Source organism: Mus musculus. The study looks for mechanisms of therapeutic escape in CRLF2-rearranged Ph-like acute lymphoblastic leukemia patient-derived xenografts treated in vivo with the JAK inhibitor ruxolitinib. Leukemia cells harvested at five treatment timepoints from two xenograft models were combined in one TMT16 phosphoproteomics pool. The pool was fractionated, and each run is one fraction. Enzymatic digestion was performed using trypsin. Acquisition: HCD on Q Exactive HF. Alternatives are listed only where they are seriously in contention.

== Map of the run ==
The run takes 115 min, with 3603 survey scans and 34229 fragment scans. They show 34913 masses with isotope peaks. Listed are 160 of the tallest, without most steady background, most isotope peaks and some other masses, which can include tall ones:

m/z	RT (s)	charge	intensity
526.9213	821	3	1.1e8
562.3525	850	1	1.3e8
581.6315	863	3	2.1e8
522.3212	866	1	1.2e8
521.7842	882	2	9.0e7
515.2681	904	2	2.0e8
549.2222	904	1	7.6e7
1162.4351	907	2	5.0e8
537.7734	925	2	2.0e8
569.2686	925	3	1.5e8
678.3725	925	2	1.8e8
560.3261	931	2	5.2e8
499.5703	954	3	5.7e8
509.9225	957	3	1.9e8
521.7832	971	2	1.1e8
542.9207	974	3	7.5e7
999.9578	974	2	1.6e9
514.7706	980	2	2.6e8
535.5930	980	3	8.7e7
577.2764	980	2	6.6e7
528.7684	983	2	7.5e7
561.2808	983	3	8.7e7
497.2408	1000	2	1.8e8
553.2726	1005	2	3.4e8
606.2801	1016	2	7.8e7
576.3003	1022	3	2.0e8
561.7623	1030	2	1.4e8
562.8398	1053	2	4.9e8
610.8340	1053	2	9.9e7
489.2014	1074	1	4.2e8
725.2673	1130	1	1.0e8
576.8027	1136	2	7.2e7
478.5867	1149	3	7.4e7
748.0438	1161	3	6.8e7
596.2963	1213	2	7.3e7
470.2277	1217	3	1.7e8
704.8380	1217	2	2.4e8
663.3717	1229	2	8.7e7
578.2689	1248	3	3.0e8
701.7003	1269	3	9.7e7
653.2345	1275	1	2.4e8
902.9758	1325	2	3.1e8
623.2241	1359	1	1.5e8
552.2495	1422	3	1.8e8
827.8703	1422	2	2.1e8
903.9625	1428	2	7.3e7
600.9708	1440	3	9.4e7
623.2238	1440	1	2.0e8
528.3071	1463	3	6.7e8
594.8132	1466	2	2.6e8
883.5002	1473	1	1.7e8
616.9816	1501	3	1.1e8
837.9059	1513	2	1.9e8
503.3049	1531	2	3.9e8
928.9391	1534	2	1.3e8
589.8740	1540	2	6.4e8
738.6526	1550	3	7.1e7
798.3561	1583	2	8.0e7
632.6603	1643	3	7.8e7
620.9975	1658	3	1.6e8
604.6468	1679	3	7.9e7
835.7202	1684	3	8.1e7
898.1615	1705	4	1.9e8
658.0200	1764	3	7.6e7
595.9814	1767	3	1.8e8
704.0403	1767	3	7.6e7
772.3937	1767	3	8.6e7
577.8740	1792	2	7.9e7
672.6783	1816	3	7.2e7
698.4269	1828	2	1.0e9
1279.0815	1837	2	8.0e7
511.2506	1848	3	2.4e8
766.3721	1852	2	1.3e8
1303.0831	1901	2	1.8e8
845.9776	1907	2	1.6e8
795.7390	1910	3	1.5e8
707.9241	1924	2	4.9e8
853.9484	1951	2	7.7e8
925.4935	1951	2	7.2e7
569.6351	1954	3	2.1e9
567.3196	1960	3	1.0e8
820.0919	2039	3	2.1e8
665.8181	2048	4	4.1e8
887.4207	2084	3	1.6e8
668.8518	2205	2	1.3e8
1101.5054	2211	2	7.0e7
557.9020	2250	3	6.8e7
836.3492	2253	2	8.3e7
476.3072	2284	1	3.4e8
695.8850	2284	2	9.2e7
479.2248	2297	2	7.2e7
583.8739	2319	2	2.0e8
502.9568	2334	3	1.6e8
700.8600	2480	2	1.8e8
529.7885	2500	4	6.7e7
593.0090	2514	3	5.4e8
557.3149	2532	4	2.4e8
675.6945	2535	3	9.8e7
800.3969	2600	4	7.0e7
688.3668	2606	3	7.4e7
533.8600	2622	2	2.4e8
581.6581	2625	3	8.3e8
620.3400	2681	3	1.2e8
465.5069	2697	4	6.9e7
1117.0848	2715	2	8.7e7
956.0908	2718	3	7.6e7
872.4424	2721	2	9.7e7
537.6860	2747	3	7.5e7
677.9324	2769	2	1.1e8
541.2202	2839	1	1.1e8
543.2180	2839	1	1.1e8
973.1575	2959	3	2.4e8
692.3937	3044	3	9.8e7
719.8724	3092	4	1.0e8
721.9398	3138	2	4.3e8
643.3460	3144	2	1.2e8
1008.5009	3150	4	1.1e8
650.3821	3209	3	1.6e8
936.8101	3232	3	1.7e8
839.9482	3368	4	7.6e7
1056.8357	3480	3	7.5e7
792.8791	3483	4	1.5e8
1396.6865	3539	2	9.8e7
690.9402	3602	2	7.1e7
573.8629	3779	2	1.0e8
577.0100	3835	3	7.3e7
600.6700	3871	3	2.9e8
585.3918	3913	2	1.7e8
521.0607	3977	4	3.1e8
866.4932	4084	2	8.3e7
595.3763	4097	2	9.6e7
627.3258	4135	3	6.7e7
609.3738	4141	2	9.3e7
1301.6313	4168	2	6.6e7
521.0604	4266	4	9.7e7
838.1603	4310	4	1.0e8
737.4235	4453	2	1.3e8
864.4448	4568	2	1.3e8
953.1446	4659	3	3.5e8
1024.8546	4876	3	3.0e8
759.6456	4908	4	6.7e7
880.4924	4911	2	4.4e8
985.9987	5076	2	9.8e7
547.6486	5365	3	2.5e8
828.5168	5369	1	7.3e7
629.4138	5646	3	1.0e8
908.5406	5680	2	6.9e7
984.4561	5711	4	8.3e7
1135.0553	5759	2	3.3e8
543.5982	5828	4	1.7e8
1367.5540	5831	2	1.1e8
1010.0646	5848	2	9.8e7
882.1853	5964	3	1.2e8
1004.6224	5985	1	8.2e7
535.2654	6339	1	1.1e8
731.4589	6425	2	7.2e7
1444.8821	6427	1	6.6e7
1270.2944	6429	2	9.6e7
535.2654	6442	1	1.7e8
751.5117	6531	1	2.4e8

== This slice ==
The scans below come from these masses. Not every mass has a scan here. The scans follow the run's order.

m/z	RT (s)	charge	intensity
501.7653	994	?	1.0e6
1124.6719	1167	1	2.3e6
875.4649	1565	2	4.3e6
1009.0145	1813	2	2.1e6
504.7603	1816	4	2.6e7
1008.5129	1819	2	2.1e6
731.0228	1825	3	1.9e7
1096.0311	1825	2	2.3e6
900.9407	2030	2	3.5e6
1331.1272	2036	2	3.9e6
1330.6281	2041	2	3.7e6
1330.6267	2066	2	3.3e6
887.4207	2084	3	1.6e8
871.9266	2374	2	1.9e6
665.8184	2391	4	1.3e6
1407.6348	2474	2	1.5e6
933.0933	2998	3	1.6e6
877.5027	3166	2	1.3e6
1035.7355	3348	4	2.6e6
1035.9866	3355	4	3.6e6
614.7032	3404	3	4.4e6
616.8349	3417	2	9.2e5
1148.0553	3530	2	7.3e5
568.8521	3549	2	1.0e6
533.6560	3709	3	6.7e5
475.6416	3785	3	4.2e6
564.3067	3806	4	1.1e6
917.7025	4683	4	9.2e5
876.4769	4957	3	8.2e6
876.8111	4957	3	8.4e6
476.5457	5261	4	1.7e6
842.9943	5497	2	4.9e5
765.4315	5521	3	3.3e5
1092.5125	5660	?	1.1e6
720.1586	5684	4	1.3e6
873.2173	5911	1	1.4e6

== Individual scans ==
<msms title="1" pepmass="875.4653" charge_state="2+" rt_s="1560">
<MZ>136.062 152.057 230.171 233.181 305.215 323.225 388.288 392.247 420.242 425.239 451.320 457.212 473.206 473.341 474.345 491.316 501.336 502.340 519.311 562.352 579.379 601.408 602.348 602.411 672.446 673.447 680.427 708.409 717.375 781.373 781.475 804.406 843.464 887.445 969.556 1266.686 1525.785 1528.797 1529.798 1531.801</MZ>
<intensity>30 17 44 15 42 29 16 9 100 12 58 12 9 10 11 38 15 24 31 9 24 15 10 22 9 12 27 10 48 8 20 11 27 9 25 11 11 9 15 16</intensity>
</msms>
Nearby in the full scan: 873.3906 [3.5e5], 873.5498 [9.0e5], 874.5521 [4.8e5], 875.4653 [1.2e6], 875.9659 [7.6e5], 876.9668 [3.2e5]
Assigned peaks: 305.22 is tag ion; 392.25 is a1; 420.24 is b1; 451.32 is y1; 491.32 is a2; 519.31 is b2; 562.35 is y2-NH3; 579.38 is y2; 602.35 is b3-CH4SO; 680.43 is y3; 717.38 is b4-CH4SO; 781.37 is b4; 781.48 is y4; 804.41 is b5-CH4SO; 843.46 is prec-CH4SO++; 969.56 is y6; 1266.69 is y9-CH4SO
Peptide: (tmtpro)-DVM(ox)DSTTTQK(tmtpro)
Estimated confidence: confident, 99%

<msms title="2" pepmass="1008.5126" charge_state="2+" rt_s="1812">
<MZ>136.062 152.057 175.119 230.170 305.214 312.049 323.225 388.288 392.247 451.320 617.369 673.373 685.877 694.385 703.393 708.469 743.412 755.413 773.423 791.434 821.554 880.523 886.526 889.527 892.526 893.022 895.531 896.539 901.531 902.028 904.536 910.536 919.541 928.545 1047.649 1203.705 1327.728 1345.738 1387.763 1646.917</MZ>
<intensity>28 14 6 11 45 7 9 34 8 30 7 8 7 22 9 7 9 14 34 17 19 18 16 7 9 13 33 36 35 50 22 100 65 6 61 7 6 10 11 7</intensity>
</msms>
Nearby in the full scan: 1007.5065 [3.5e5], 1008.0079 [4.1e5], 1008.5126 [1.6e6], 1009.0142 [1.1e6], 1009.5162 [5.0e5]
Assigned peaks: 305.21 is tag ion; 392.25 is b1; 451.32 is y1; 617.37 is b3-H3PO4; 708.47 is y3; 821.55 is y4; 1047.65 is y6; 1203.71 is y8-H3PO4
Peptide: (tmtpro)-SS(ph)RSS(ph)PELTRK(tmtpro)
Estimated confidence: leaning, 80%
Not ruled out: (tmtpro)-SS(ph)RS(ph)SPELTRK(tmtpro) (doubtful, 5%); (tmtpro)-S(ph)SRSS(ph)PELTRK(tmtpro) (doubtful, 5%)
The peaks do not settle the modification site.

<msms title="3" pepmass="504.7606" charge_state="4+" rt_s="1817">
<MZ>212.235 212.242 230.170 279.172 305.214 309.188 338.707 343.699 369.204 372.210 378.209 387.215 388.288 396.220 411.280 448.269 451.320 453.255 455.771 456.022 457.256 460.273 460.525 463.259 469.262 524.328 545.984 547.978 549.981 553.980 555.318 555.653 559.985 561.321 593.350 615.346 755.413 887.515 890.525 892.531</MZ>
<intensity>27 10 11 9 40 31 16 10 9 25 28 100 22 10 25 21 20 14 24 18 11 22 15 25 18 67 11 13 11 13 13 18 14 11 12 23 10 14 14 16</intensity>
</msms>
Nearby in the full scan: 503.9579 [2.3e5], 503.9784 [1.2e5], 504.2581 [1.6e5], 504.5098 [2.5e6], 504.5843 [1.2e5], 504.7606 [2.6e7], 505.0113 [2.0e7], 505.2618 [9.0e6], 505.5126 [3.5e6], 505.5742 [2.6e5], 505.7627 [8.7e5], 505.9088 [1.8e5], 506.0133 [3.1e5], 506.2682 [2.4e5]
Assigned peaks: 305.21 is tag ion; 309.19 is b3-H3PO4++; 411.28 is y4++; 451.32 is y1; 524.33 is y6++
Peptide: (tmtpro)-SS(ph)RSS(ph)PELTRK(tmtpro)
Estimated confidence: tentative, 40%
Not ruled out: (tmtpro)-S(ph)SRSS(ph)PELTRK(tmtpro) (doubtful, 30%)
The peaks do not settle the modification site.

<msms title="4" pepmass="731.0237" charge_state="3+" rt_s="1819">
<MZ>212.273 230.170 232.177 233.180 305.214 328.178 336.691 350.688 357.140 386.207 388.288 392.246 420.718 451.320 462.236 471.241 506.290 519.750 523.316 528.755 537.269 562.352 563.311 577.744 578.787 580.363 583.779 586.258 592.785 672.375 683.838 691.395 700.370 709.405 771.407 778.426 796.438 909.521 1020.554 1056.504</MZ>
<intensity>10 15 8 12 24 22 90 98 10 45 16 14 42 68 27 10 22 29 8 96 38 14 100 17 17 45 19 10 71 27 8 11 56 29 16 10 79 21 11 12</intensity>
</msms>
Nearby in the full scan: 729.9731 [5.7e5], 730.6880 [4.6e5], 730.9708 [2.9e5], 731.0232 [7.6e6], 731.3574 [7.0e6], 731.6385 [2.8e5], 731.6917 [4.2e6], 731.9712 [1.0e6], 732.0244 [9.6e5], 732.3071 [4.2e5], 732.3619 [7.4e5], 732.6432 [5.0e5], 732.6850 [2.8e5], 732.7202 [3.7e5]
Assigned peaks: 305.21 is tag ion; 350.69 is b4++; 392.25 is b1; 451.32 is y1; 471.24 is b7-H3PO4++; 506.29 is b2; 528.76 is b8-H3PO4++; 562.35 is y2-H2O; 563.31 is b3; 577.74 is b8++; 580.36 is y2; 592.79 is b9-H3PO4++; 672.38 is a4; 691.40 is y3-H2O; 700.37 is b4; 709.41 is y3; 778.43 is y4-H2O; 796.44 is y4; 909.52 is y5; 1020.55 is y6-NH3; 1056.50 is b8-H3PO4
Peptide: (tmtpro)-SNGHTS(ph)ADQLSEEK(tmtpro)
Estimated confidence: leaning, 70%
Not ruled out: (tmtpro)-SNGHT(ph)SADQLSEEK(tmtpro) (doubtful, 30%)
The peaks do not settle the modification site.

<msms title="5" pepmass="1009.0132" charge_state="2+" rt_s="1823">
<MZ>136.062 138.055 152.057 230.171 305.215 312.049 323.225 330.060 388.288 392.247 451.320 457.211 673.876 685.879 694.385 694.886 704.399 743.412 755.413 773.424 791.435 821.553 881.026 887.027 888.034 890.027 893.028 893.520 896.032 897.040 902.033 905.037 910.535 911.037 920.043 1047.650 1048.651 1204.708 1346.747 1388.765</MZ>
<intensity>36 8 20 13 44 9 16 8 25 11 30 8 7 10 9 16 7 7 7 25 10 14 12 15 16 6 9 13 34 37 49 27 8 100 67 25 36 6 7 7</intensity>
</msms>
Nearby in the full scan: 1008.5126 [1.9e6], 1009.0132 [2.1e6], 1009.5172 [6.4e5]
Assigned peaks: 305.22 is tag ion; 392.25 is b1; 451.32 is y1; 704.40 is b4-H3PO4; 821.55 is y4; 1047.65 is y6; 1048.65 is y6 iso1
Peptide: (tmtpro)-SS(ph)RSS(ph)PELTRK(tmtpro) isolated at M+1
Estimated confidence: tentative, 40%
Not ruled out: (tmtpro)-SSRS(ph)S(ph)PELTRK(tmtpro) isolated at M+1 (doubtful, 35%)
The peaks do not settle the modification site.

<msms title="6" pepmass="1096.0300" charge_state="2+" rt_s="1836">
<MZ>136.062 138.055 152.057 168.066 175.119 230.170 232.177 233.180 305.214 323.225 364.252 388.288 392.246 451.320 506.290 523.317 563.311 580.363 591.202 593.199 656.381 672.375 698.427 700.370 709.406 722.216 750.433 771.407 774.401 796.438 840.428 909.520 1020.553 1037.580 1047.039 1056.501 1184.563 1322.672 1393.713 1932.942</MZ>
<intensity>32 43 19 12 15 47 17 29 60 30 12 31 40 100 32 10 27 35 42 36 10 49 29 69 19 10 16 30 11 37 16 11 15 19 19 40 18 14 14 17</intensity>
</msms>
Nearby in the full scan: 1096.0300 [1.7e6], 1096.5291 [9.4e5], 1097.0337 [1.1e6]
Assigned peaks: 305.21 is tag ion; 364.25 is a1; 392.25 is b1; 451.32 is y1; 506.29 is b2; 563.31 is b3; 580.36 is y2; 672.38 is a4; 700.37 is b4; 709.41 is y3; 796.44 is y4; 909.52 is y5; 1020.55 is y6-NH3; 1037.58 is y6; 1047.04 is prec-H3PO4++; 1056.50 is b8-H3PO4; 1184.56 is b9-H3PO4; 1393.71 is y10-H3PO4
Peptide: (tmtpro)-SNGHTS(ph)ADQLSEEK(tmtpro)
Estimated confidence: leaning, 65%
Not ruled out: (tmtpro)-SNGHT(ph)SADQLSEEK(tmtpro) (doubtful, 30%)
The peaks do not settle the modification site.

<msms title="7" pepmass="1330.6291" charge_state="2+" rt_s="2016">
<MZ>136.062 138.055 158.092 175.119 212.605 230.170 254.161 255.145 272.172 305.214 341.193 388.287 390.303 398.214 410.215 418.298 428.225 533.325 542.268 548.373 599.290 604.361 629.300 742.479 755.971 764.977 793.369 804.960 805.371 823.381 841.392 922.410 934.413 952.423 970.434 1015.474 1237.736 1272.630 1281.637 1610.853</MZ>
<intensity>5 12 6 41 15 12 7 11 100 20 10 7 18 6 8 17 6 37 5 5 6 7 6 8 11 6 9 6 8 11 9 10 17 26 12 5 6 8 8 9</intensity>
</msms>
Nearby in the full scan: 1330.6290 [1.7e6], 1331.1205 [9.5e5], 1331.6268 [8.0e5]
Assigned peaks: 158.09 is y1-NH3; 175.12 is y1; 254.16 is y2-H2O; 255.15 is y2-NH3; 272.17 is y2; 305.21 is tag ion; 341.19 is y3-H3PO4; 390.30 is a1; 418.30 is b1; 428.23 is y4-H3PO4; 533.33 is b2; 542.27 is y5-H3PO4; 604.36 is b3; 629.30 is y6-H3PO4; 823.38 is y8-H3PO4; 952.42 is y9-H3PO4; 1015.47 is y16-H3PO4++; 1237.74 is b6; 1281.64 is prec-H3PO4++; 1610.85 is b9
Peptide: (tmtpro)-IDASK(tmtpro)NEEDEGHSNSS(ph)PR
Estimated confidence: confident, 98%

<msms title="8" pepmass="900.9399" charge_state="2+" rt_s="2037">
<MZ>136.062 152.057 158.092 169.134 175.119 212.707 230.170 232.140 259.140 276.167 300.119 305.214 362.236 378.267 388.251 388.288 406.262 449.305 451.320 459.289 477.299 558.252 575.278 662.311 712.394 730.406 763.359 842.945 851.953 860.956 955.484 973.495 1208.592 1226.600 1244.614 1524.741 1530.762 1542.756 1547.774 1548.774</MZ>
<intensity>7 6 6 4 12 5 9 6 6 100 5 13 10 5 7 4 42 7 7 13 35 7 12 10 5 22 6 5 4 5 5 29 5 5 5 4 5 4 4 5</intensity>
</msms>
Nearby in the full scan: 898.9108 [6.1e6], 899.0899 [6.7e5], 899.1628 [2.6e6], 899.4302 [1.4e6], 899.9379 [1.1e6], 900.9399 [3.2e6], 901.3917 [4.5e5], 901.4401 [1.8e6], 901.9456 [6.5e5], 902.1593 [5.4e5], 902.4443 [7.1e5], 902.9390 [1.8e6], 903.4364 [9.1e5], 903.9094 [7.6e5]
Assigned peaks: 158.09 is y1-NH3; 175.12 is y1; 259.14 is y2-NH3; 276.17 is y2; 300.12 is int. PSD; 305.21 is tag ion; 378.27 is a1; 406.26 is b1; 449.31 is a2; 459.29 is b2-H2O; 477.30 is b2; 558.25 is y5-NH3; 575.28 is y5; 662.31 is y6; 730.41 is b5-H3PO4; 763.36 is y7; 851.95 is prec-H3PO4++; 955.48 is y9-H2O; 973.50 is y9; 1208.59 is b9-H2O; 1226.60 is b9
Peptide: (tmtpro)-TAPSS(ph)PLTSPSDTR
Estimated confidence: fairly confident, 90%
Not ruled out: (tmtpro)-TAPS(ph)SPLTSPSDTR (doubtful, 10%)
The peaks do not settle the modification site.

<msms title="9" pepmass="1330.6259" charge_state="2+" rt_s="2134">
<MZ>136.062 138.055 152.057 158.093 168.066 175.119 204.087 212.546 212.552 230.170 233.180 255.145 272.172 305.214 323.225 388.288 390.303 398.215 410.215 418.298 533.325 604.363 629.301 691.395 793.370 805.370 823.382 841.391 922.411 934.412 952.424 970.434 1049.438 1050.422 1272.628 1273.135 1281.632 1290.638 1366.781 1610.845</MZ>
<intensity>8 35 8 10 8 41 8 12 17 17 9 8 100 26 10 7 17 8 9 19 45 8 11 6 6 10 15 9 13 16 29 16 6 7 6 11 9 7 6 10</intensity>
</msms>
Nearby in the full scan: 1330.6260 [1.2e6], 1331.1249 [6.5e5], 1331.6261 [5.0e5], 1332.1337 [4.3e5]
Same precursor as scan 7, but 2 min later. Shared peaks include scan 7's b1, b2, b3, b9, y1 and y2.
Assigned peaks: 158.09 is y1-NH3; 175.12 is y1; 255.15 is y2-NH3; 272.17 is y2; 305.21 is tag ion; 390.30 is a1; 418.30 is b1; 533.33 is b2; 604.36 is b3; 629.30 is y6-H3PO4; 691.40 is b4; 823.38 is y8-H3PO4; 952.42 is y9-H3PO4; 1281.63 is prec-H3PO4++; 1366.78 is b7; 1610.85 is b9
Peptide: (tmtpro)-IDASK(tmtpro)NEEDEGHSNSS(ph)PR
Estimated confidence: fairly confident, 85%
Not ruled out: (tmtpro)-IDASK(tmtpro)NEEDEGHS(ph)NSSPR (doubtful, 10%); (tmtpro)-IDASK(tmtpro)NEEDEGHSNS(ph)SPR (doubtful, 5%)
The peaks do not settle the modification site.

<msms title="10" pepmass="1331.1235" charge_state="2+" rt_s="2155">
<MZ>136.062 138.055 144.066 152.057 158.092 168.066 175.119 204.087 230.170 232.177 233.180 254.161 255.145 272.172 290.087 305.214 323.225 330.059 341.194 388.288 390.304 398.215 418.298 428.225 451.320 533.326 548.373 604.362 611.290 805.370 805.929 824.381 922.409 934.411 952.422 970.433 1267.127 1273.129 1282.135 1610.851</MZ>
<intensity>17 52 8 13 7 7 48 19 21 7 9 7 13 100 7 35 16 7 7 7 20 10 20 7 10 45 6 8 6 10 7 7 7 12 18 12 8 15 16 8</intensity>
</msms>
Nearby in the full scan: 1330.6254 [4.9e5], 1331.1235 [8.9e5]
Assigned peaks: 158.09 is y1-NH3; 175.12 is y1; 254.16 is y2-H2O; 255.15 is y2-NH3; 272.17 is y2; 305.21 is tag ion; 341.19 is y3-H3PO4; 390.30 is a1; 418.30 is b1; 428.23 is y4-H3PO4; 533.33 is b2; 604.36 is b3; 805.93 is b9++; 952.42 is y9-H3PO4; 1610.85 is b9
Peptide: (tmtpro)-IDASK(tmtpro)NEEDEGHSNSS(ph)PR isolated at M+1
Estimated confidence: fairly confident, 85%

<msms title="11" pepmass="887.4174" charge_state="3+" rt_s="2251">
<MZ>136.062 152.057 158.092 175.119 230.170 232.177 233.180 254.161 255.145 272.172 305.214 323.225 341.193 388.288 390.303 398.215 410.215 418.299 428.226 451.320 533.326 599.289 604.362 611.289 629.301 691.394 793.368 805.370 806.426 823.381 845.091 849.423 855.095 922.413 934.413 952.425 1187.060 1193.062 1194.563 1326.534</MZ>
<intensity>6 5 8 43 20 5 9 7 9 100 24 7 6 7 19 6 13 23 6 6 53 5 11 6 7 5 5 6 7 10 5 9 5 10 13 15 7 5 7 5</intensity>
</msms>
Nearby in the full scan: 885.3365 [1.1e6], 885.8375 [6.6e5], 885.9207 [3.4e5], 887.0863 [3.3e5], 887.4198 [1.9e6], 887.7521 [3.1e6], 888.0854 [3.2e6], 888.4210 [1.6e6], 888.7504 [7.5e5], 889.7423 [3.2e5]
The same neutral mass as scan 9, in a different charge state, but 2 min later. Shared peaks include scan 9's b1, b2, b3, b4, y1 and y2.
Assigned peaks: 158.09 is y1-NH3; 175.12 is y1; 254.16 is y2-H2O; 255.15 is y2-NH3; 272.17 is y2; 305.21 is tag ion; 341.19 is y3-H3PO4; 390.30 is a1; 418.30 is b1; 428.23 is y4-H3PO4; 533.33 is b2; 604.36 is b3; 629.30 is y6-H3PO4; 691.39 is b4; 823.38 is y8-H3PO4; 952.43 is y9-H3PO4
Peptide: (tmtpro)-IDASK(tmtpro)NEEDEGHSNSS(ph)PR
Estimated confidence: fairly confident, 95%

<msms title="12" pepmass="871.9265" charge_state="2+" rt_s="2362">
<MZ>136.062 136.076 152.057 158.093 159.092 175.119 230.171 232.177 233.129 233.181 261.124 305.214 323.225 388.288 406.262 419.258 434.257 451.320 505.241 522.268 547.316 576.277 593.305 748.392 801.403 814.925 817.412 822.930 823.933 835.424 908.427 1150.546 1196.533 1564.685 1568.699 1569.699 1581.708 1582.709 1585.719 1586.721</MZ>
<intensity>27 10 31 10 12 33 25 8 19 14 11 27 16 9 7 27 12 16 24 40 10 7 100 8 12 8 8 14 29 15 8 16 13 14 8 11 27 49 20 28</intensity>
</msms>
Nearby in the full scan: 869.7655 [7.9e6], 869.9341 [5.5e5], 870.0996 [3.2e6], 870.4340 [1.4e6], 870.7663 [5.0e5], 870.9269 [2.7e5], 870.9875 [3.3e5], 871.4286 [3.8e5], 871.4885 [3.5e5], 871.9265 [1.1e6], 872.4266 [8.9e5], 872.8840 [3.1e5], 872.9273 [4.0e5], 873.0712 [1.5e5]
Assigned peaks: 136.08 is imm(Y); 158.09 is y1-NH3; 159.09 is imm(W); 175.12 is y1; 233.13 is int. PY-CO; 261.12 is int. PY; 305.21 is tag ion; 419.26 is b1; 505.24 is y4-NH3; 522.27 is y4; 547.32 is b2; 576.28 is y5-NH3; 593.31 is y5; 748.39 is b5; 817.41 is b6-H2O; 835.42 is b6; 908.43 is y7; 1150.55 is b8; 1196.53 is y11
Peptide: (tmtpro)-NQGGSSWEAPYSR
Estimated confidence: confident, 99%

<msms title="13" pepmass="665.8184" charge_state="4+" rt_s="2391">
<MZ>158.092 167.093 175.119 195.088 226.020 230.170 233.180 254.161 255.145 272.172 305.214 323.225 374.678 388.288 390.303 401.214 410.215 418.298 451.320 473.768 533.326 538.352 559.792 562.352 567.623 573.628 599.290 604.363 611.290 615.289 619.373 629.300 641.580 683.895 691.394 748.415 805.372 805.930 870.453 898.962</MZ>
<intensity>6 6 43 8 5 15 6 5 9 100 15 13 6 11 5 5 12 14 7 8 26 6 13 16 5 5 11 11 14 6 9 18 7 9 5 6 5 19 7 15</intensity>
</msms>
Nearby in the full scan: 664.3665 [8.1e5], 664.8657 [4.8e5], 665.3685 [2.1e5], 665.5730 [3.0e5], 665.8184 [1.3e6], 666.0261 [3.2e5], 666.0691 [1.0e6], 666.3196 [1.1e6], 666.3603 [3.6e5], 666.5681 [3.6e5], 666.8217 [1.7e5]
The same neutral mass as scan 7, at another charge, but 6 min later. Recurring here: that scan's b1, b2, b3, y1 and y2.
Assigned peaks: 158.09 is y1-NH3; 167.09 is int. GH-CO; 175.12 is y1; 195.09 is int. GH; 254.16 is y2-H2O; 255.15 is y2-NH3; 272.17 is y2; 305.21 is tag ion; 390.30 is a1; 418.30 is b1; 533.33 is b2; 562.35 is b5++; 604.36 is b3; 619.37 is b6++; 629.30 is y6-H3PO4; 683.90 is b7++; 691.39 is b4; 748.42 is b8++; 805.93 is b9++; 870.45 is b10++; 898.96 is b11++
Peptide: (tmtpro)-IDASK(tmtpro)NEEDEGHSNSS(ph)PR
Estimated confidence: fairly confident, 85%
Not ruled out: (tmtpro)-IDASK(tmtpro)NEEDEGHSNS(ph)SPR (doubtful, 5%); (tmtpro)-IDASK(tmtpro)NEEDEGHS(ph)NSSPR (doubtful, 5%)
The peaks do not settle the modification site.

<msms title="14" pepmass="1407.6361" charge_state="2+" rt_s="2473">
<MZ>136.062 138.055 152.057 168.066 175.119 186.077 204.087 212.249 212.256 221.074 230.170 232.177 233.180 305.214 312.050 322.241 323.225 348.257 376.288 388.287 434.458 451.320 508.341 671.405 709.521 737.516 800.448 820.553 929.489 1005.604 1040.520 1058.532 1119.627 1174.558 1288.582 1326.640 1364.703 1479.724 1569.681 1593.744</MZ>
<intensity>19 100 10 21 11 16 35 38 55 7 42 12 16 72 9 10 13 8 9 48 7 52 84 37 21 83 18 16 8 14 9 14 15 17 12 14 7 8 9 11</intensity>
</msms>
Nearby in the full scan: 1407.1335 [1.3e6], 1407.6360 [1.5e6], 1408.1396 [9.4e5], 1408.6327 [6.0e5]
Assigned peaks: 305.21 is tag ion; 451.32 is y1; 508.34 is y2; 671.41 is y3; 709.52 is a1; 737.52 is b1; 800.45 is y4; 820.55 is b2-CH4SO; 929.49 is y5; 1040.52 is y6-H2O; 1058.53 is y6; 1288.58 is y8
Peptide: (tmtpro)-K(tmtpro)M(ox)S(ph)DDDEDDEEEYGK(tmtpro) isolated at M+1
Estimated confidence: confident, 99%

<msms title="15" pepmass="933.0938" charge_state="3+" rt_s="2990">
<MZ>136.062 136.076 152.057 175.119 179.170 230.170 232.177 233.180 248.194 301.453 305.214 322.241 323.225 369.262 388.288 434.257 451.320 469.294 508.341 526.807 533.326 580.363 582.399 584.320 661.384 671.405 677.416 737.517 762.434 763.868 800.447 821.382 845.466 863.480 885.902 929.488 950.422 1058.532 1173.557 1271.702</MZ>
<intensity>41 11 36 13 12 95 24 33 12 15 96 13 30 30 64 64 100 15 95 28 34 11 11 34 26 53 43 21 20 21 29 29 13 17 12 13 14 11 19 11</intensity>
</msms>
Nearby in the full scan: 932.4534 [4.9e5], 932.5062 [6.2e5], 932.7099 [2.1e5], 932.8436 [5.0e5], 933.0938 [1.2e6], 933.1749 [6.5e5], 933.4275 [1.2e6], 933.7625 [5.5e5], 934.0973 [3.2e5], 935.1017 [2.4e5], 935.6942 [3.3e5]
Assigned peaks: 136.08 is imm(Y); 305.21 is tag ion; 369.26 is b1++; 451.32 is y1; 469.29 is b3-H3PO4++; 508.34 is y2; 526.81 is b4-H3PO4++; 584.32 is b5-H3PO4++; 671.41 is y3; 737.52 is b1; 763.87 is b8-H3PO4++; 800.45 is y4; 821.38 is b9-H3PO4++; 885.90 is b10-H3PO4++; 929.49 is y5; 950.42 is b11-H3PO4++; 1058.53 is y6; 1173.56 is y7
Peptide: (tmtpro)-K(tmtpro)MS(ph)DDDEDDEEEYGK(tmtpro)
Estimated confidence: confident, 99%

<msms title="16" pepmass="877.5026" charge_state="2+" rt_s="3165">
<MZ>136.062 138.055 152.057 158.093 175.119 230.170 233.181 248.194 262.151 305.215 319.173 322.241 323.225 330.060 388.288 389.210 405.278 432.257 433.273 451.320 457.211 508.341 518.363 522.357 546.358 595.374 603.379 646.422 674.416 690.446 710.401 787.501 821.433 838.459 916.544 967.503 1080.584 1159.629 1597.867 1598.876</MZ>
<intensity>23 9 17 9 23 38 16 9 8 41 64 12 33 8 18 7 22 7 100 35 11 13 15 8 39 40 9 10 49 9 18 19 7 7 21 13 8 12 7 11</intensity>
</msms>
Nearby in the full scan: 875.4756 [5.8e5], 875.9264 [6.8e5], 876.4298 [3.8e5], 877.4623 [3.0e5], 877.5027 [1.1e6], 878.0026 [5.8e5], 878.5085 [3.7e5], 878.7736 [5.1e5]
Assigned peaks: 305.22 is tag ion; 405.28 is a1; 433.27 is b1; 451.32 is y1; 508.34 is y2; 518.36 is a2; 546.36 is b2; 595.37 is y3; 646.42 is a3; 674.42 is b3; 710.40 is y4; 787.50 is b4; 821.43 is y5-NH3; 838.46 is y5; 916.54 is b5; 967.50 is y6; 1080.58 is y7; 1159.63 is b7
Peptide: (tmtpro)-QIQLEQDSGK(tmtpro)
Estimated confidence: confident, 99%

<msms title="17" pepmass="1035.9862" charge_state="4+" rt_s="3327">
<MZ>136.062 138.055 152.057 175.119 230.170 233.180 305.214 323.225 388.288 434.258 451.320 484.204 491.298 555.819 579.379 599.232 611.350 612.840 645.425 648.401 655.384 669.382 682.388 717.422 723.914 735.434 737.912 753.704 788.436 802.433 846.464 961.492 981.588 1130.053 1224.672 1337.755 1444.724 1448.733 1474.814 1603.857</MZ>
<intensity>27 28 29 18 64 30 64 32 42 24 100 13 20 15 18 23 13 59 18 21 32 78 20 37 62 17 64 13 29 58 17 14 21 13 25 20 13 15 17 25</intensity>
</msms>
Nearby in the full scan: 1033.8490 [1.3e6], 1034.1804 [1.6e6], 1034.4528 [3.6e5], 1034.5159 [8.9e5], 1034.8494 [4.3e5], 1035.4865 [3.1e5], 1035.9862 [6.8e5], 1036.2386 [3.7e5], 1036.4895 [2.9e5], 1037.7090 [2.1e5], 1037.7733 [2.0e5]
Assigned peaks: 305.21 is tag ion; 434.26 is b1; 451.32 is y1; 484.20 is int. PPSSD; 491.30 is b3++; 555.82 is b4++; 579.38 is y2; 599.23 is int. PPSSDD; 612.84 is b5++; 648.40 is y3-H3PO4; 669.38 is b6++; 735.43 is y4-H3PO4; 737.91 is b7++; 802.43 is b8++; 981.59 is b3; 1224.67 is b5; 1337.76 is b6; 1474.81 is b7; 1603.86 is b8
Peptide: (tmtpro)-EK(tmtpro)DENLHEPPSSDDM(ox)K(tmtpro)S(ph)DDESS(ph)QK(tmtpro) isolated at M+1
Estimated confidence: doubtful, 25%
Not ruled out: (tmtpro)-EK(tmtpro)DENLHEPPSS(ph)DDM(ox)K(tmtpro)SDDESS(ph)QK(tmtpro) isolated at M+1 (doubtful, 25%); (tmtpro)-EK(tmtpro)DENLHEPPS(ph)SDDM(ox)K(tmtpro)SDDESS(ph)QK(tmtpro) isolated at M+1 (doubtful, 25%)
The peaks do not settle the modification site.

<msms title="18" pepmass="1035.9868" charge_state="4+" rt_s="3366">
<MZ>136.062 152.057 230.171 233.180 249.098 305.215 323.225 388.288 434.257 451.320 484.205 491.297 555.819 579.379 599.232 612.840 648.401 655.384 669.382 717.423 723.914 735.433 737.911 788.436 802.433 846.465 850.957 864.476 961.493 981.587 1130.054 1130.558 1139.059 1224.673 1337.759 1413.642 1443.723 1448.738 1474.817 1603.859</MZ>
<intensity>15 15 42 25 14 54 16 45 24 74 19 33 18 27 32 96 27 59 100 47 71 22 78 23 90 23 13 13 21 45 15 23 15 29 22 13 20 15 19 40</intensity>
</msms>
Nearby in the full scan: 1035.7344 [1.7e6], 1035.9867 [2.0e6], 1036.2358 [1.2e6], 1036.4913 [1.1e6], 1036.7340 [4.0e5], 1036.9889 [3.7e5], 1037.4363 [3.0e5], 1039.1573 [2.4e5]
Assigned peaks: 305.22 is tag ion; 434.26 is b1; 451.32 is y1; 484.21 is int. PPSSD; 491.30 is b3++; 555.82 is b4++; 579.38 is y2; 599.23 is int. PPSSDD; 612.84 is b5++; 648.40 is y3-H3PO4; 669.38 is b6++; 735.43 is y4-H3PO4; 737.91 is b7++; 802.43 is b8++; 850.96 is b9++; 864.48 is y5-H3PO4; 981.59 is b3; 1224.67 is b5; 1337.76 is b6; 1474.82 is b7; 1603.86 is b8
Peptide: (tmtpro)-EK(tmtpro)DENLHEPPSSDDM(ox)K(tmtpro)S(ph)DDESS(ph)QK(tmtpro) isolated at M+1
Estimated confidence: doubtful, 30%
Not ruled out: (tmtpro)-EK(tmtpro)DENLHEPPS(ph)SDDM(ox)K(tmtpro)SDDESS(ph)QK(tmtpro) isolated at M+1 (doubtful, 30%); (tmtpro)-EK(tmtpro)DENLHEPPSS(ph)DDM(ox)K(tmtpro)SDDESS(ph)QK(tmtpro) isolated at M+1 (doubtful, 30%)
The peaks do not settle the modification site.

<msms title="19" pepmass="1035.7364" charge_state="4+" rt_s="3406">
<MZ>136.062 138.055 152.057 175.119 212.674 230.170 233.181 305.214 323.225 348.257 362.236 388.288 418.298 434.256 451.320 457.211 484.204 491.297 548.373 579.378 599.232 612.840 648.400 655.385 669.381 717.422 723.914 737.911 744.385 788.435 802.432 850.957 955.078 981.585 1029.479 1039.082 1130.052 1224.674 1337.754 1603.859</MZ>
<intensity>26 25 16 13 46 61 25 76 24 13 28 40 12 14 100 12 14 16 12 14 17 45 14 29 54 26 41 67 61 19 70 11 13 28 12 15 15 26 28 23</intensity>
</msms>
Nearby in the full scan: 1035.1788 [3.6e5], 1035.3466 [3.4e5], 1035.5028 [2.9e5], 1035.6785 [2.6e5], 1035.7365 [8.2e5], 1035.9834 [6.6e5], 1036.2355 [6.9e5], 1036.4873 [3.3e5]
Assigned peaks: 305.21 is tag ion; 434.26 is b1; 451.32 is y1; 484.20 is int. PPSSD; 491.30 is b3++; 579.38 is y2; 599.23 is int. PPSSDD; 612.84 is b5++; 648.40 is y3-H3PO4; 669.38 is b6++; 737.91 is b7++; 802.43 is b8++; 850.96 is b9++; 981.59 is b3; 1224.67 is b5; 1337.75 is b6; 1603.86 is b8
Peptide: (tmtpro)-EK(tmtpro)DENLHEPPSSDDM(ox)K(tmtpro)SDDES(ph)S(ph)QK(tmtpro)
Estimated confidence: doubtful, 30%
Not ruled out: (tmtpro)-EK(tmtpro)DENLHEPPS(ph)SDDM(ox)K(tmtpro)SDDESS(ph)QK(tmtpro) (doubtful, 15%); (tmtpro)-EK(tmtpro)DENLHEPPSSDDM(ox)K(tmtpro)S(ph)DDESS(ph)QK(tmtpro) (doubtful, 15%); (tmtpro)-EK(tmtpro)DENLHEPPSS(ph)DDM(ox)K(tmtpro)SDDESS(ph)QK(tmtpro) (doubtful, 15%)
The peaks do not settle the modification site.

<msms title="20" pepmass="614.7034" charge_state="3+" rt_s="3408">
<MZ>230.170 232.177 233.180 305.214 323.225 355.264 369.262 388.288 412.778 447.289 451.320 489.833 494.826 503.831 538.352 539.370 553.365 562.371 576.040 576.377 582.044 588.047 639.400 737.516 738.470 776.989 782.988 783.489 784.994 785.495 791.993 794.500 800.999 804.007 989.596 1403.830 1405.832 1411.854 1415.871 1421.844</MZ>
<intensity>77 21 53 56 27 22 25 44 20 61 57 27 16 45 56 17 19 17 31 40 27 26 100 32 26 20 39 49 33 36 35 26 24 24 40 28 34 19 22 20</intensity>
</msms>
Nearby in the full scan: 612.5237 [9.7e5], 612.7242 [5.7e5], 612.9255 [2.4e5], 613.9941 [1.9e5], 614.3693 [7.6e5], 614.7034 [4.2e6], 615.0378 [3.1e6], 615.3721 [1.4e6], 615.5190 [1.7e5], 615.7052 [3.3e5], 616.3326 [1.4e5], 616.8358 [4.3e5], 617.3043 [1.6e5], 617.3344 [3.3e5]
Assigned peaks: 305.21 is tag ion; 369.26 is b1++; 412.78 is b2++; 447.29 is b3-H3PO4++; 451.32 is y1; 503.83 is b4-H3PO4++; 538.35 is y2; 553.37 is b5-H3PO4++; 582.04 is prec-H3PO4+++; 639.40 is y3; 737.52 is b1; 738.47 is y4
Peptide: (tmtpro)-K(tmtpro)SS(ph)LVTSK(tmtpro)
Estimated confidence: confident, 98%

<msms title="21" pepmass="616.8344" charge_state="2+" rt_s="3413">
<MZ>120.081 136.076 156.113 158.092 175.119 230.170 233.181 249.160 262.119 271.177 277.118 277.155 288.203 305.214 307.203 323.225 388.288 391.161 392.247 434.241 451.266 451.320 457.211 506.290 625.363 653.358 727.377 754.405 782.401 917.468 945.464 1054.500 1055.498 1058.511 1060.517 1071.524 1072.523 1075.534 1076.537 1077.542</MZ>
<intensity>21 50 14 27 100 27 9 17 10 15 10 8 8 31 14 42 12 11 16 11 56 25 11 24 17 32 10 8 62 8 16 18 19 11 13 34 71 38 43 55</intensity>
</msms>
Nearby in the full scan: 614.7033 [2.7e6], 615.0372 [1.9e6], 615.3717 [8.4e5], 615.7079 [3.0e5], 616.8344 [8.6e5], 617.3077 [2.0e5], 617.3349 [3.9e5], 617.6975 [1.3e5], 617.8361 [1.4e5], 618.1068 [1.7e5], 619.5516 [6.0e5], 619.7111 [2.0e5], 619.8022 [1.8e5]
Assigned peaks: 120.08 is imm(F); 136.08 is imm(Y); 158.09 is y1-NH3; 175.12 is y1; 249.16 is int. YL-CO; 262.12 is int. NF; 271.18 is y2-NH3; 277.12 is int. FE; 277.16 is int. YL; 288.20 is y2; 305.21 is tag ion; 391.16 is int. NFE; 392.25 is b1; 434.24 is y3-NH3; 451.27 is y3; 506.29 is b2; 625.36 is a3; 653.36 is b3; 727.38 is y5; 754.41 is a4; 782.40 is b4; 917.47 is a5; 945.46 is b5
Peptide: (tmtpro)-SNFEYLR
Estimated confidence: confident, 99%

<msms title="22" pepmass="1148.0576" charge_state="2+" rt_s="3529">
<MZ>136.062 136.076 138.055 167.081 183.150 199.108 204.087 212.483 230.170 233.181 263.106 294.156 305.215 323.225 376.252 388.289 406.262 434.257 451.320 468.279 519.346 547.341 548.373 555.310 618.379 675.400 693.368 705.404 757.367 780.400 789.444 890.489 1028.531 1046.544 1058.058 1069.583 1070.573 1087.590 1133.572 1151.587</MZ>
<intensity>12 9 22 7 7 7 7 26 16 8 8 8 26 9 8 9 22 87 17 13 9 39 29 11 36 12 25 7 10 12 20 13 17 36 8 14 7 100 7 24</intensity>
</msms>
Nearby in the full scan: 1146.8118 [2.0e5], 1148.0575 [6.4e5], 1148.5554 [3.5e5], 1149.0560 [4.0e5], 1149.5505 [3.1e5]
Assigned peaks: 263.11 is y2; 305.22 is tag ion; 406.26 is a1; 434.26 is b1; 519.35 is a2; 547.34 is b2; 618.38 is b3; 675.40 is b4; 757.37 is y7; 789.44 is b5; 890.49 is b6; 1046.54 is b8-H3PO4; 1133.57 is y11-H2O; 1151.59 is y11
Peptide: (tmtpro)-ELAGNTSS(ph)PPLSPGRPSP(ox)M
Estimated confidence: tentative, 40%
Not ruled out: (tmtpro)-ELAGNTSS(ph)PPLSP(ox)GRPSPM (doubtful, 30%); (tmtpro)-ELAGNTSS(ph)PPLSPGRPSPM(ox) (doubtful, 20%)
The peaks do not settle the modification site.

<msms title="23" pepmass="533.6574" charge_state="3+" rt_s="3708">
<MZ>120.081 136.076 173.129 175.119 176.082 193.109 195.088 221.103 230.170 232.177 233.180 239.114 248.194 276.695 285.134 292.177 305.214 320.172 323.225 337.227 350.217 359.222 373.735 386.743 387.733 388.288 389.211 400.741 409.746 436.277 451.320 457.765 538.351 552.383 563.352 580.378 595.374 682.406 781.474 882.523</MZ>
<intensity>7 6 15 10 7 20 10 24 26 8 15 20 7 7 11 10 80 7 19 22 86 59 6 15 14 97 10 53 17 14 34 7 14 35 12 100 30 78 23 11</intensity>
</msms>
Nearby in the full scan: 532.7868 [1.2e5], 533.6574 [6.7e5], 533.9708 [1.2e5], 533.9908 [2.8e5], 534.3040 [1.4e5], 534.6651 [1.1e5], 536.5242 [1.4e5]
Assigned peaks: 120.08 is imm(F); 221.10 is int. HT-H2O; 239.11 is int. HT; 285.13 is int. FH; 305.21 is tag ion; 350.22 is b3-H2O++; 359.22 is b3++; 400.74 is b4-H2O++; 409.75 is b4++; 451.32 is y1; 538.35 is y2; 552.38 is a2; 563.35 is b2-NH3; 580.38 is b2; 595.37 is y3; 682.41 is y4; 781.47 is y5; 882.52 is y6
Peptide: (tmtpro)-KFHTVSGSK(tmtpro)
Estimated confidence: leaning, 75%
Not ruled out: K(tmtpro)FHTVSGSK(tmtpro) (doubtful, 20%)
The peaks do not settle the modification site.

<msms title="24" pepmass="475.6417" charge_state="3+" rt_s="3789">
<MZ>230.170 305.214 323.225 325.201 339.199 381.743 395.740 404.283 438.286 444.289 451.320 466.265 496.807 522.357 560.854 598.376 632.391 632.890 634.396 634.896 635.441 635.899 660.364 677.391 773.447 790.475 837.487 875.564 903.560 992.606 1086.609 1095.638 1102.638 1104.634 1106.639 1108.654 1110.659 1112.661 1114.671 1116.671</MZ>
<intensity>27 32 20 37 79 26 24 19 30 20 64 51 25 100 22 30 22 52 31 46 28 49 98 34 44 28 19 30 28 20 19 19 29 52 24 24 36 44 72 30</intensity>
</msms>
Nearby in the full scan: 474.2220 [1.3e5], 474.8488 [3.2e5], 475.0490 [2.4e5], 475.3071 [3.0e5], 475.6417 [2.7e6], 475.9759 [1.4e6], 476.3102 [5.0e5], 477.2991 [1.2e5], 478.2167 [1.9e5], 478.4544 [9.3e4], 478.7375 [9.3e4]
Assigned peaks: 305.21 is tag ion; 339.20 is b3++; 395.74 is b4++; 451.32 is y1; 522.36 is y2; 635.44 is y3; 660.36 is b3-NH3; 677.39 is b3; 773.45 is b4-NH3; 790.48 is b4; 875.56 is a5; 903.56 is b5
Peptide: (tmtpro)-RSELIAK(tmtpro)
Estimated confidence: confident, 98%

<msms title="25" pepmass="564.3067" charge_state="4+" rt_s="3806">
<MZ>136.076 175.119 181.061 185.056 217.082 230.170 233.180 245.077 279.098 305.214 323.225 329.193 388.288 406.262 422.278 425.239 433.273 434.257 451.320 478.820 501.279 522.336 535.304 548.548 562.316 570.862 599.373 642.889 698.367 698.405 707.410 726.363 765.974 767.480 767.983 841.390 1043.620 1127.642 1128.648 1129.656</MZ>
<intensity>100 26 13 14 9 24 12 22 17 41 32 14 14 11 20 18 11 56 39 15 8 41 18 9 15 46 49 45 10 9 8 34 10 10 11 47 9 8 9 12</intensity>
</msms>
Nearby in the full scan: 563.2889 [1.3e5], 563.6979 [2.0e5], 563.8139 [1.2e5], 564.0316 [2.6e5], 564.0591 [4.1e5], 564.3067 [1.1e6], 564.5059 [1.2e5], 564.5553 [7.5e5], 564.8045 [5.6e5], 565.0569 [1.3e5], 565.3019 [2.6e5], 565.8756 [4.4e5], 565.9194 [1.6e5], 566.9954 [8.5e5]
Assigned peaks: 136.08 is imm(Y); 217.08 is int. ES; 245.08 is int. DE; 279.10 is int. YD; 305.21 is tag ion; 406.26 is a1; 422.28 is y4++; 434.26 is b1; 451.32 is y1; 478.82 is y5++; 522.34 is y6++; 535.30 is a2; 570.86 is y7++; 599.37 is y8++; 642.89 is y9++; 698.37 is a3; 698.41 is y10-H2O++; 707.41 is y10++; 726.36 is b3; 841.39 is b4
Peptide: (tmtpro)-Q(deam)EYDESGPSIVHRK(tmtpro)
Estimated confidence: leaning, 80%

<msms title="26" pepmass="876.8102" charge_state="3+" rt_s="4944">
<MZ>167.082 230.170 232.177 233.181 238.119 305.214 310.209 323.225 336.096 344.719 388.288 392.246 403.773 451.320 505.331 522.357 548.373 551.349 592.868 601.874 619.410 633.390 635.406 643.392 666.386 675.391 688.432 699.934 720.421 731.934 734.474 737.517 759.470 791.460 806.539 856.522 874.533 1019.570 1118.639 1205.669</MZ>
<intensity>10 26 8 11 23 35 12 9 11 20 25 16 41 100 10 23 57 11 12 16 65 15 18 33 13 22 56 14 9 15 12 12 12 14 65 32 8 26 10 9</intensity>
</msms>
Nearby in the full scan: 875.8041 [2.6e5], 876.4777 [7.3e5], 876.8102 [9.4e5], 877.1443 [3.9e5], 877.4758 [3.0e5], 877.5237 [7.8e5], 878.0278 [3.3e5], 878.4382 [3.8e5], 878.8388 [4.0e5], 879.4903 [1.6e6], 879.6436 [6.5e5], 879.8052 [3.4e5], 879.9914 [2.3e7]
Assigned peaks: 305.21 is tag ion; 310.21 is y3++; 336.10 is int. PAS(ph); 344.72 is y4-H3PO4++; 403.77 is b2-H3PO4++; 451.32 is y1; 505.33 is y2-NH3; 522.36 is y2; 551.35 is b5-H3PO4++; 601.87 is b6-H3PO4++; 619.41 is y3; 675.39 is b7-H3PO4++; 688.43 is y4-H3PO4; 731.93 is b8-H3PO4++; 737.52 is b1; 759.47 is y5-H3PO4; 806.54 is b2-H3PO4; 856.52 is y6-H3PO4
Peptide: (tmtpro)-K(tmtpro)S(ph)PPTTM(ox)LLPAS(ph)PAK(tmtpro) isolated at M+1
Estimated confidence: confident, 99%

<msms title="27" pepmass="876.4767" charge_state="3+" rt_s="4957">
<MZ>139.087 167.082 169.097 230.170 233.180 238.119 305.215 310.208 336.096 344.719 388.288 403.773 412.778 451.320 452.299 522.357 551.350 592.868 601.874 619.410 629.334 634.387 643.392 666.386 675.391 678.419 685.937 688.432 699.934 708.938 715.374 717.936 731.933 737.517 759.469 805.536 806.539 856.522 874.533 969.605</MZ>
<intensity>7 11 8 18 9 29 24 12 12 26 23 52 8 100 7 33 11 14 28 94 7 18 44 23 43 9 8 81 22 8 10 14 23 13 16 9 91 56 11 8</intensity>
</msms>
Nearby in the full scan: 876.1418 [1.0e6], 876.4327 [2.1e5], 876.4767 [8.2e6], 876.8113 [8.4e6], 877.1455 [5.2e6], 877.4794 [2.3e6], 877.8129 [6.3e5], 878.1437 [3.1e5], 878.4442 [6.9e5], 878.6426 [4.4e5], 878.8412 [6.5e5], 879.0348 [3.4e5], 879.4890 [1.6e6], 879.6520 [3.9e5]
Assigned peaks: 169.10 is int. PA; 305.22 is tag ion; 310.21 is y3++; 336.10 is int. PAS(ph); 344.72 is y4-H3PO4++; 403.77 is b2-H3PO4++; 451.32 is y1; 452.30 is b3-H3PO4++; 522.36 is y2; 551.35 is b5-H3PO4++; 601.87 is b6-H3PO4++; 619.41 is y3; 675.39 is b7-H3PO4++; 688.43 is y4-H3PO4; 715.37 is b7-H2O++; 731.93 is b8-H3PO4++; 737.52 is b1; 759.47 is y5-H3PO4; 806.54 is b2-H3PO4; 856.52 is y6-H3PO4; 969.61 is y7-H3PO4
Peptide: (tmtpro)-K(tmtpro)S(ph)PPTTM(ox)LLPAS(ph)PAK(tmtpro)
Estimated confidence: confident, 99%

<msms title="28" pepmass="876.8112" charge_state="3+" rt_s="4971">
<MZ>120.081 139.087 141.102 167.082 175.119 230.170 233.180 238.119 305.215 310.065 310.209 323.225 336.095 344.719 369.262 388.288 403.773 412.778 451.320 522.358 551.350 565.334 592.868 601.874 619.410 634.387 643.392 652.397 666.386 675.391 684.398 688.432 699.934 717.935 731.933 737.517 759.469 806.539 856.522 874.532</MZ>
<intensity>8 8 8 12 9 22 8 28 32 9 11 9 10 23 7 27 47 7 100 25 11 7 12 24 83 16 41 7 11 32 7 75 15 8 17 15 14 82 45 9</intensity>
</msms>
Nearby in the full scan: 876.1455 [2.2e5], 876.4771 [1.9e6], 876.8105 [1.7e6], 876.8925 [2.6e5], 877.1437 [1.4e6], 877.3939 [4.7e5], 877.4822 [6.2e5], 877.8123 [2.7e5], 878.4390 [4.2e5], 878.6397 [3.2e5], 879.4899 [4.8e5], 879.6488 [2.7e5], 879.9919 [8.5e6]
Assigned peaks: 305.22 is tag ion; 310.21 is y3++; 336.10 is int. PAS(ph); 344.72 is y4-H3PO4++; 369.26 is b1++; 403.77 is b2-H3PO4++; 451.32 is y1; 522.36 is y2; 551.35 is b5-H3PO4++; 601.87 is b6-H3PO4++; 619.41 is y3; 675.39 is b7-H3PO4++; 688.43 is y4-H3PO4; 731.93 is b8-H3PO4++; 737.52 is b1; 759.47 is y5-H3PO4; 806.54 is b2-H3PO4; 856.52 is y6-H3PO4
Peptide: (tmtpro)-K(tmtpro)S(ph)PPTTM(ox)LLPAS(ph)PAK(tmtpro) isolated at M+1
Estimated confidence: leaning, 80%

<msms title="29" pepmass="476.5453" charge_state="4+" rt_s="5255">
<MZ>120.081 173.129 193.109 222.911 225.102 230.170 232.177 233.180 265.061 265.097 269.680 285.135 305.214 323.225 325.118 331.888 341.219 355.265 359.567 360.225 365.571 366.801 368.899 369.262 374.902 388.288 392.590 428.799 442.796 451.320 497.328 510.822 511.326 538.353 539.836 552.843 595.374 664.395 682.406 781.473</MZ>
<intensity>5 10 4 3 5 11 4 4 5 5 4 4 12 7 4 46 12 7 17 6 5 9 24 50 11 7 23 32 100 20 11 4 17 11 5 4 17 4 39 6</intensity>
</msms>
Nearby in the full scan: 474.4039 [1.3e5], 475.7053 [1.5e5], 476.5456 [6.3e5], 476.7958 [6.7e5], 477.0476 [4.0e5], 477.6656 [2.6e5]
Assigned peaks: 120.08 is imm(F); 269.68 is y2++; 285.14 is int. FH; 305.21 is tag ion; 341.22 is b3+++; 369.26 is b1++; 374.90 is b4+++; 442.80 is b2++; 451.32 is y1; 511.33 is b3++; 538.35 is y2; 552.84 is b4-H2O++; 595.37 is y3; 664.40 is y4-H2O; 682.41 is y4; 781.47 is y5
Peptide: (tmtpro)-K(tmtpro)FHTVSGSK(tmtpro)
Estimated confidence: confident, 99%

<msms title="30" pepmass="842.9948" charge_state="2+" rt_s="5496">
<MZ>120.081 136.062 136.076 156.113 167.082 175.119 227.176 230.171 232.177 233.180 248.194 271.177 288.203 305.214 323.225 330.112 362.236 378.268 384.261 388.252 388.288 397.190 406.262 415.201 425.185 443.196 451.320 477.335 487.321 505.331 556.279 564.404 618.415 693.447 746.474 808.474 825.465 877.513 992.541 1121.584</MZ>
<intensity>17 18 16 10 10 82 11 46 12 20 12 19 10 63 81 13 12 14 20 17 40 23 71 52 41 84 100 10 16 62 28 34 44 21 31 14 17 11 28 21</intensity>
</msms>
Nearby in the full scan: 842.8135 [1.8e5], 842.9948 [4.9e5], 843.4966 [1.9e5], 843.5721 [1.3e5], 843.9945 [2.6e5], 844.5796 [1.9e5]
Assigned peaks: 305.21 is tag ion; 378.27 is a1; 406.26 is b1; 451.32 is y1; 477.34 is a2; 487.32 is b2-H2O; 505.33 is b2; 564.40 is y2; 618.42 is b3; 693.45 is y3; 746.47 is b4; 808.47 is y4; 877.51 is b5; 992.54 is b6; 1121.58 is b7
Peptide: (tmtpro)-TVLQMDELK(tmtpro)
Estimated confidence: confident, 99%

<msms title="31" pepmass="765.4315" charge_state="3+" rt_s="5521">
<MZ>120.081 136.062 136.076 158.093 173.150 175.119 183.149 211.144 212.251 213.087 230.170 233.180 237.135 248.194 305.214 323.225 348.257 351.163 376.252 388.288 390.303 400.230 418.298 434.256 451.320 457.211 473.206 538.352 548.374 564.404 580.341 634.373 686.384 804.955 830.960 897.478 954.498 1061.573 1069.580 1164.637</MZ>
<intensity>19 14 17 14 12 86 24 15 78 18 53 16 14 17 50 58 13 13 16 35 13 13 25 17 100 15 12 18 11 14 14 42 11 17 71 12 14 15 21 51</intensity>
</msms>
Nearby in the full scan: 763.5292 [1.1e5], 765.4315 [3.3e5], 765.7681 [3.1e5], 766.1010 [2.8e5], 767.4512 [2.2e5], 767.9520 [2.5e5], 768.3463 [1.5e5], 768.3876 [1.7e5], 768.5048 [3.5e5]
Assigned peaks: 158.09 is y1-NH3; 175.12 is y1; 305.21 is tag ion; 390.30 is a1; 418.30 is b1; 634.37 is b3; 686.38 is y6; 804.96 is b13++; 830.96 is y16++; 897.48 is y8; 954.50 is y9; 1164.64 is y11
Peptide: (tmtpro)-ITDSGPRVPIGPNPVLSDR
Estimated confidence: fairly confident, 90%

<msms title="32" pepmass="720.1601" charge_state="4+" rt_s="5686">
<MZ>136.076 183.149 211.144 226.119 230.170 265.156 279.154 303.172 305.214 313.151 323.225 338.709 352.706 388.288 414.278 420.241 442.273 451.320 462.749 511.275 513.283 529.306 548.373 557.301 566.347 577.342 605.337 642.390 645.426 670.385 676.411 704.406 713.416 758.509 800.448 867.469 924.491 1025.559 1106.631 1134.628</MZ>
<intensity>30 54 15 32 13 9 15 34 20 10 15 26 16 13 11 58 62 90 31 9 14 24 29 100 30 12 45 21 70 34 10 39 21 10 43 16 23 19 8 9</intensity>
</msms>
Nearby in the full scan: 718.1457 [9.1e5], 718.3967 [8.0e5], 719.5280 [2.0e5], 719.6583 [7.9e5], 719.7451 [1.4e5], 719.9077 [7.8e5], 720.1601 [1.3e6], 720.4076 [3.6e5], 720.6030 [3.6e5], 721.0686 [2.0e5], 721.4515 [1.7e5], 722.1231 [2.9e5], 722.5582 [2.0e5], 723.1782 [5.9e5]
Assigned peaks: 183.15 is int. IP-CO; 211.14 is int. IP; 279.15 is b2++; 305.21 is tag ion; 420.24 is b1; 451.32 is y1; 529.31 is a2; 548.37 is y2; 557.30 is b2; 642.39 is a3; 645.43 is y3; 670.39 is b3; 758.51 is y4
Peptide: (tmtpro)-DHIPITDSPVVVQQHM(ox)LPPK(tmtpro) isolated at M+2
Estimated confidence: leaning, 75%
Not ruled out: (tmtpro)-DHIP(ox)ITDSPVVVQQHMLPPK(tmtpro) isolated at M+2 (doubtful, 5%); (tmtpro)-DHIPITDSP(ox)VVVQQHMLPPK(tmtpro) isolated at M+2 (doubtful, 5%)
The peaks do not settle the modification site.

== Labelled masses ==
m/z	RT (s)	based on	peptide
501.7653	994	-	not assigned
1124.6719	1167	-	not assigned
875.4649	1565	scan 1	(tmtpro)-DVM(ox)DSTTTQK(tmtpro)
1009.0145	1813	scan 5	(tmtpro)-SS(ph)RSS(ph)PELTRK(tmtpro) isolated at M+1 (only a guess)
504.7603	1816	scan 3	(tmtpro)-SS(ph)RSS(ph)PELTRK(tmtpro) (only a guess)
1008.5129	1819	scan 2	(tmtpro)-SS(ph)RSS(ph)PELTRK(tmtpro) (site uncertain)
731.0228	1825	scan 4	(tmtpro)-SNGHTS(ph)ADQLSEEK(tmtpro) (site uncertain)
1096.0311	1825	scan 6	(tmtpro)-SNGHTS(ph)ADQLSEEK(tmtpro) (site uncertain)
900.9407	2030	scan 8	(tmtpro)-TAPSS(ph)PLTSPSDTR (site uncertain)
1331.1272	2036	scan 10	(tmtpro)-IDASK(tmtpro)NEEDEGHSNSS(ph)PR isolated at M+1
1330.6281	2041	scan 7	(tmtpro)-IDASK(tmtpro)NEEDEGHSNSS(ph)PR
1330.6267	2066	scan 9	(tmtpro)-IDASK(tmtpro)NEEDEGHSNSS(ph)PR (site uncertain)
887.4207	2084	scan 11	(tmtpro)-IDASK(tmtpro)NEEDEGHSNSS(ph)PR
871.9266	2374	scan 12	(tmtpro)-NQGGSSWEAPYSR
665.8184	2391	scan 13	(tmtpro)-IDASK(tmtpro)NEEDEGHSNSS(ph)PR (site uncertain)
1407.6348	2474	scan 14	(tmtpro)-K(tmtpro)M(ox)S(ph)DDDEDDEEEYGK(tmtpro) isolated at M+1
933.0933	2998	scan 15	(tmtpro)-K(tmtpro)MS(ph)DDDEDDEEEYGK(tmtpro)
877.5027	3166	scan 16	(tmtpro)-QIQLEQDSGK(tmtpro)
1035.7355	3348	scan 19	(tmtpro)-EK(tmtpro)DENLHEPPSSDDM(ox)K(tmtpro)SDDES(ph)S(ph)QK(tmtpro) (site uncertain)
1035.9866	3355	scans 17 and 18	(tmtpro)-EK(tmtpro)DENLHEPPSSDDM(ox)K(tmtpro)S(ph)DDESS(ph)QK(tmtpro) isolated at M+1 (site uncertain)
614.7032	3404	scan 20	(tmtpro)-K(tmtpro)SS(ph)LVTSK(tmtpro)
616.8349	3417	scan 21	(tmtpro)-SNFEYLR
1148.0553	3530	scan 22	(tmtpro)-ELAGNTSS(ph)PPLSPGRPSP(ox)M (site uncertain)
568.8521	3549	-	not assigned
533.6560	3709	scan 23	(tmtpro)-KFHTVSGSK(tmtpro) (site uncertain)
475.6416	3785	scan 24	(tmtpro)-RSELIAK(tmtpro)
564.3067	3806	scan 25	(tmtpro)-Q(deam)EYDESGPSIVHRK(tmtpro) (uncertain)
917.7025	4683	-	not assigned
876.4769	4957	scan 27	(tmtpro)-K(tmtpro)S(ph)PPTTM(ox)LLPAS(ph)PAK(tmtpro)
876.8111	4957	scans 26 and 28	(tmtpro)-K(tmtpro)S(ph)PPTTM(ox)LLPAS(ph)PAK(tmtpro) isolated at M+1
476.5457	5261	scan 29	(tmtpro)-K(tmtpro)FHTVSGSK(tmtpro)
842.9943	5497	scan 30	(tmtpro)-TVLQMDELK(tmtpro)
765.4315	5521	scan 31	(tmtpro)-ITDSGPRVPIGPNPVLSDR
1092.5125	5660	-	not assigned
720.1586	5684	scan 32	(tmtpro)-DHIPITDSPVVVQQHM(ox)LPPK(tmtpro) isolated at M+2 (site uncertain)
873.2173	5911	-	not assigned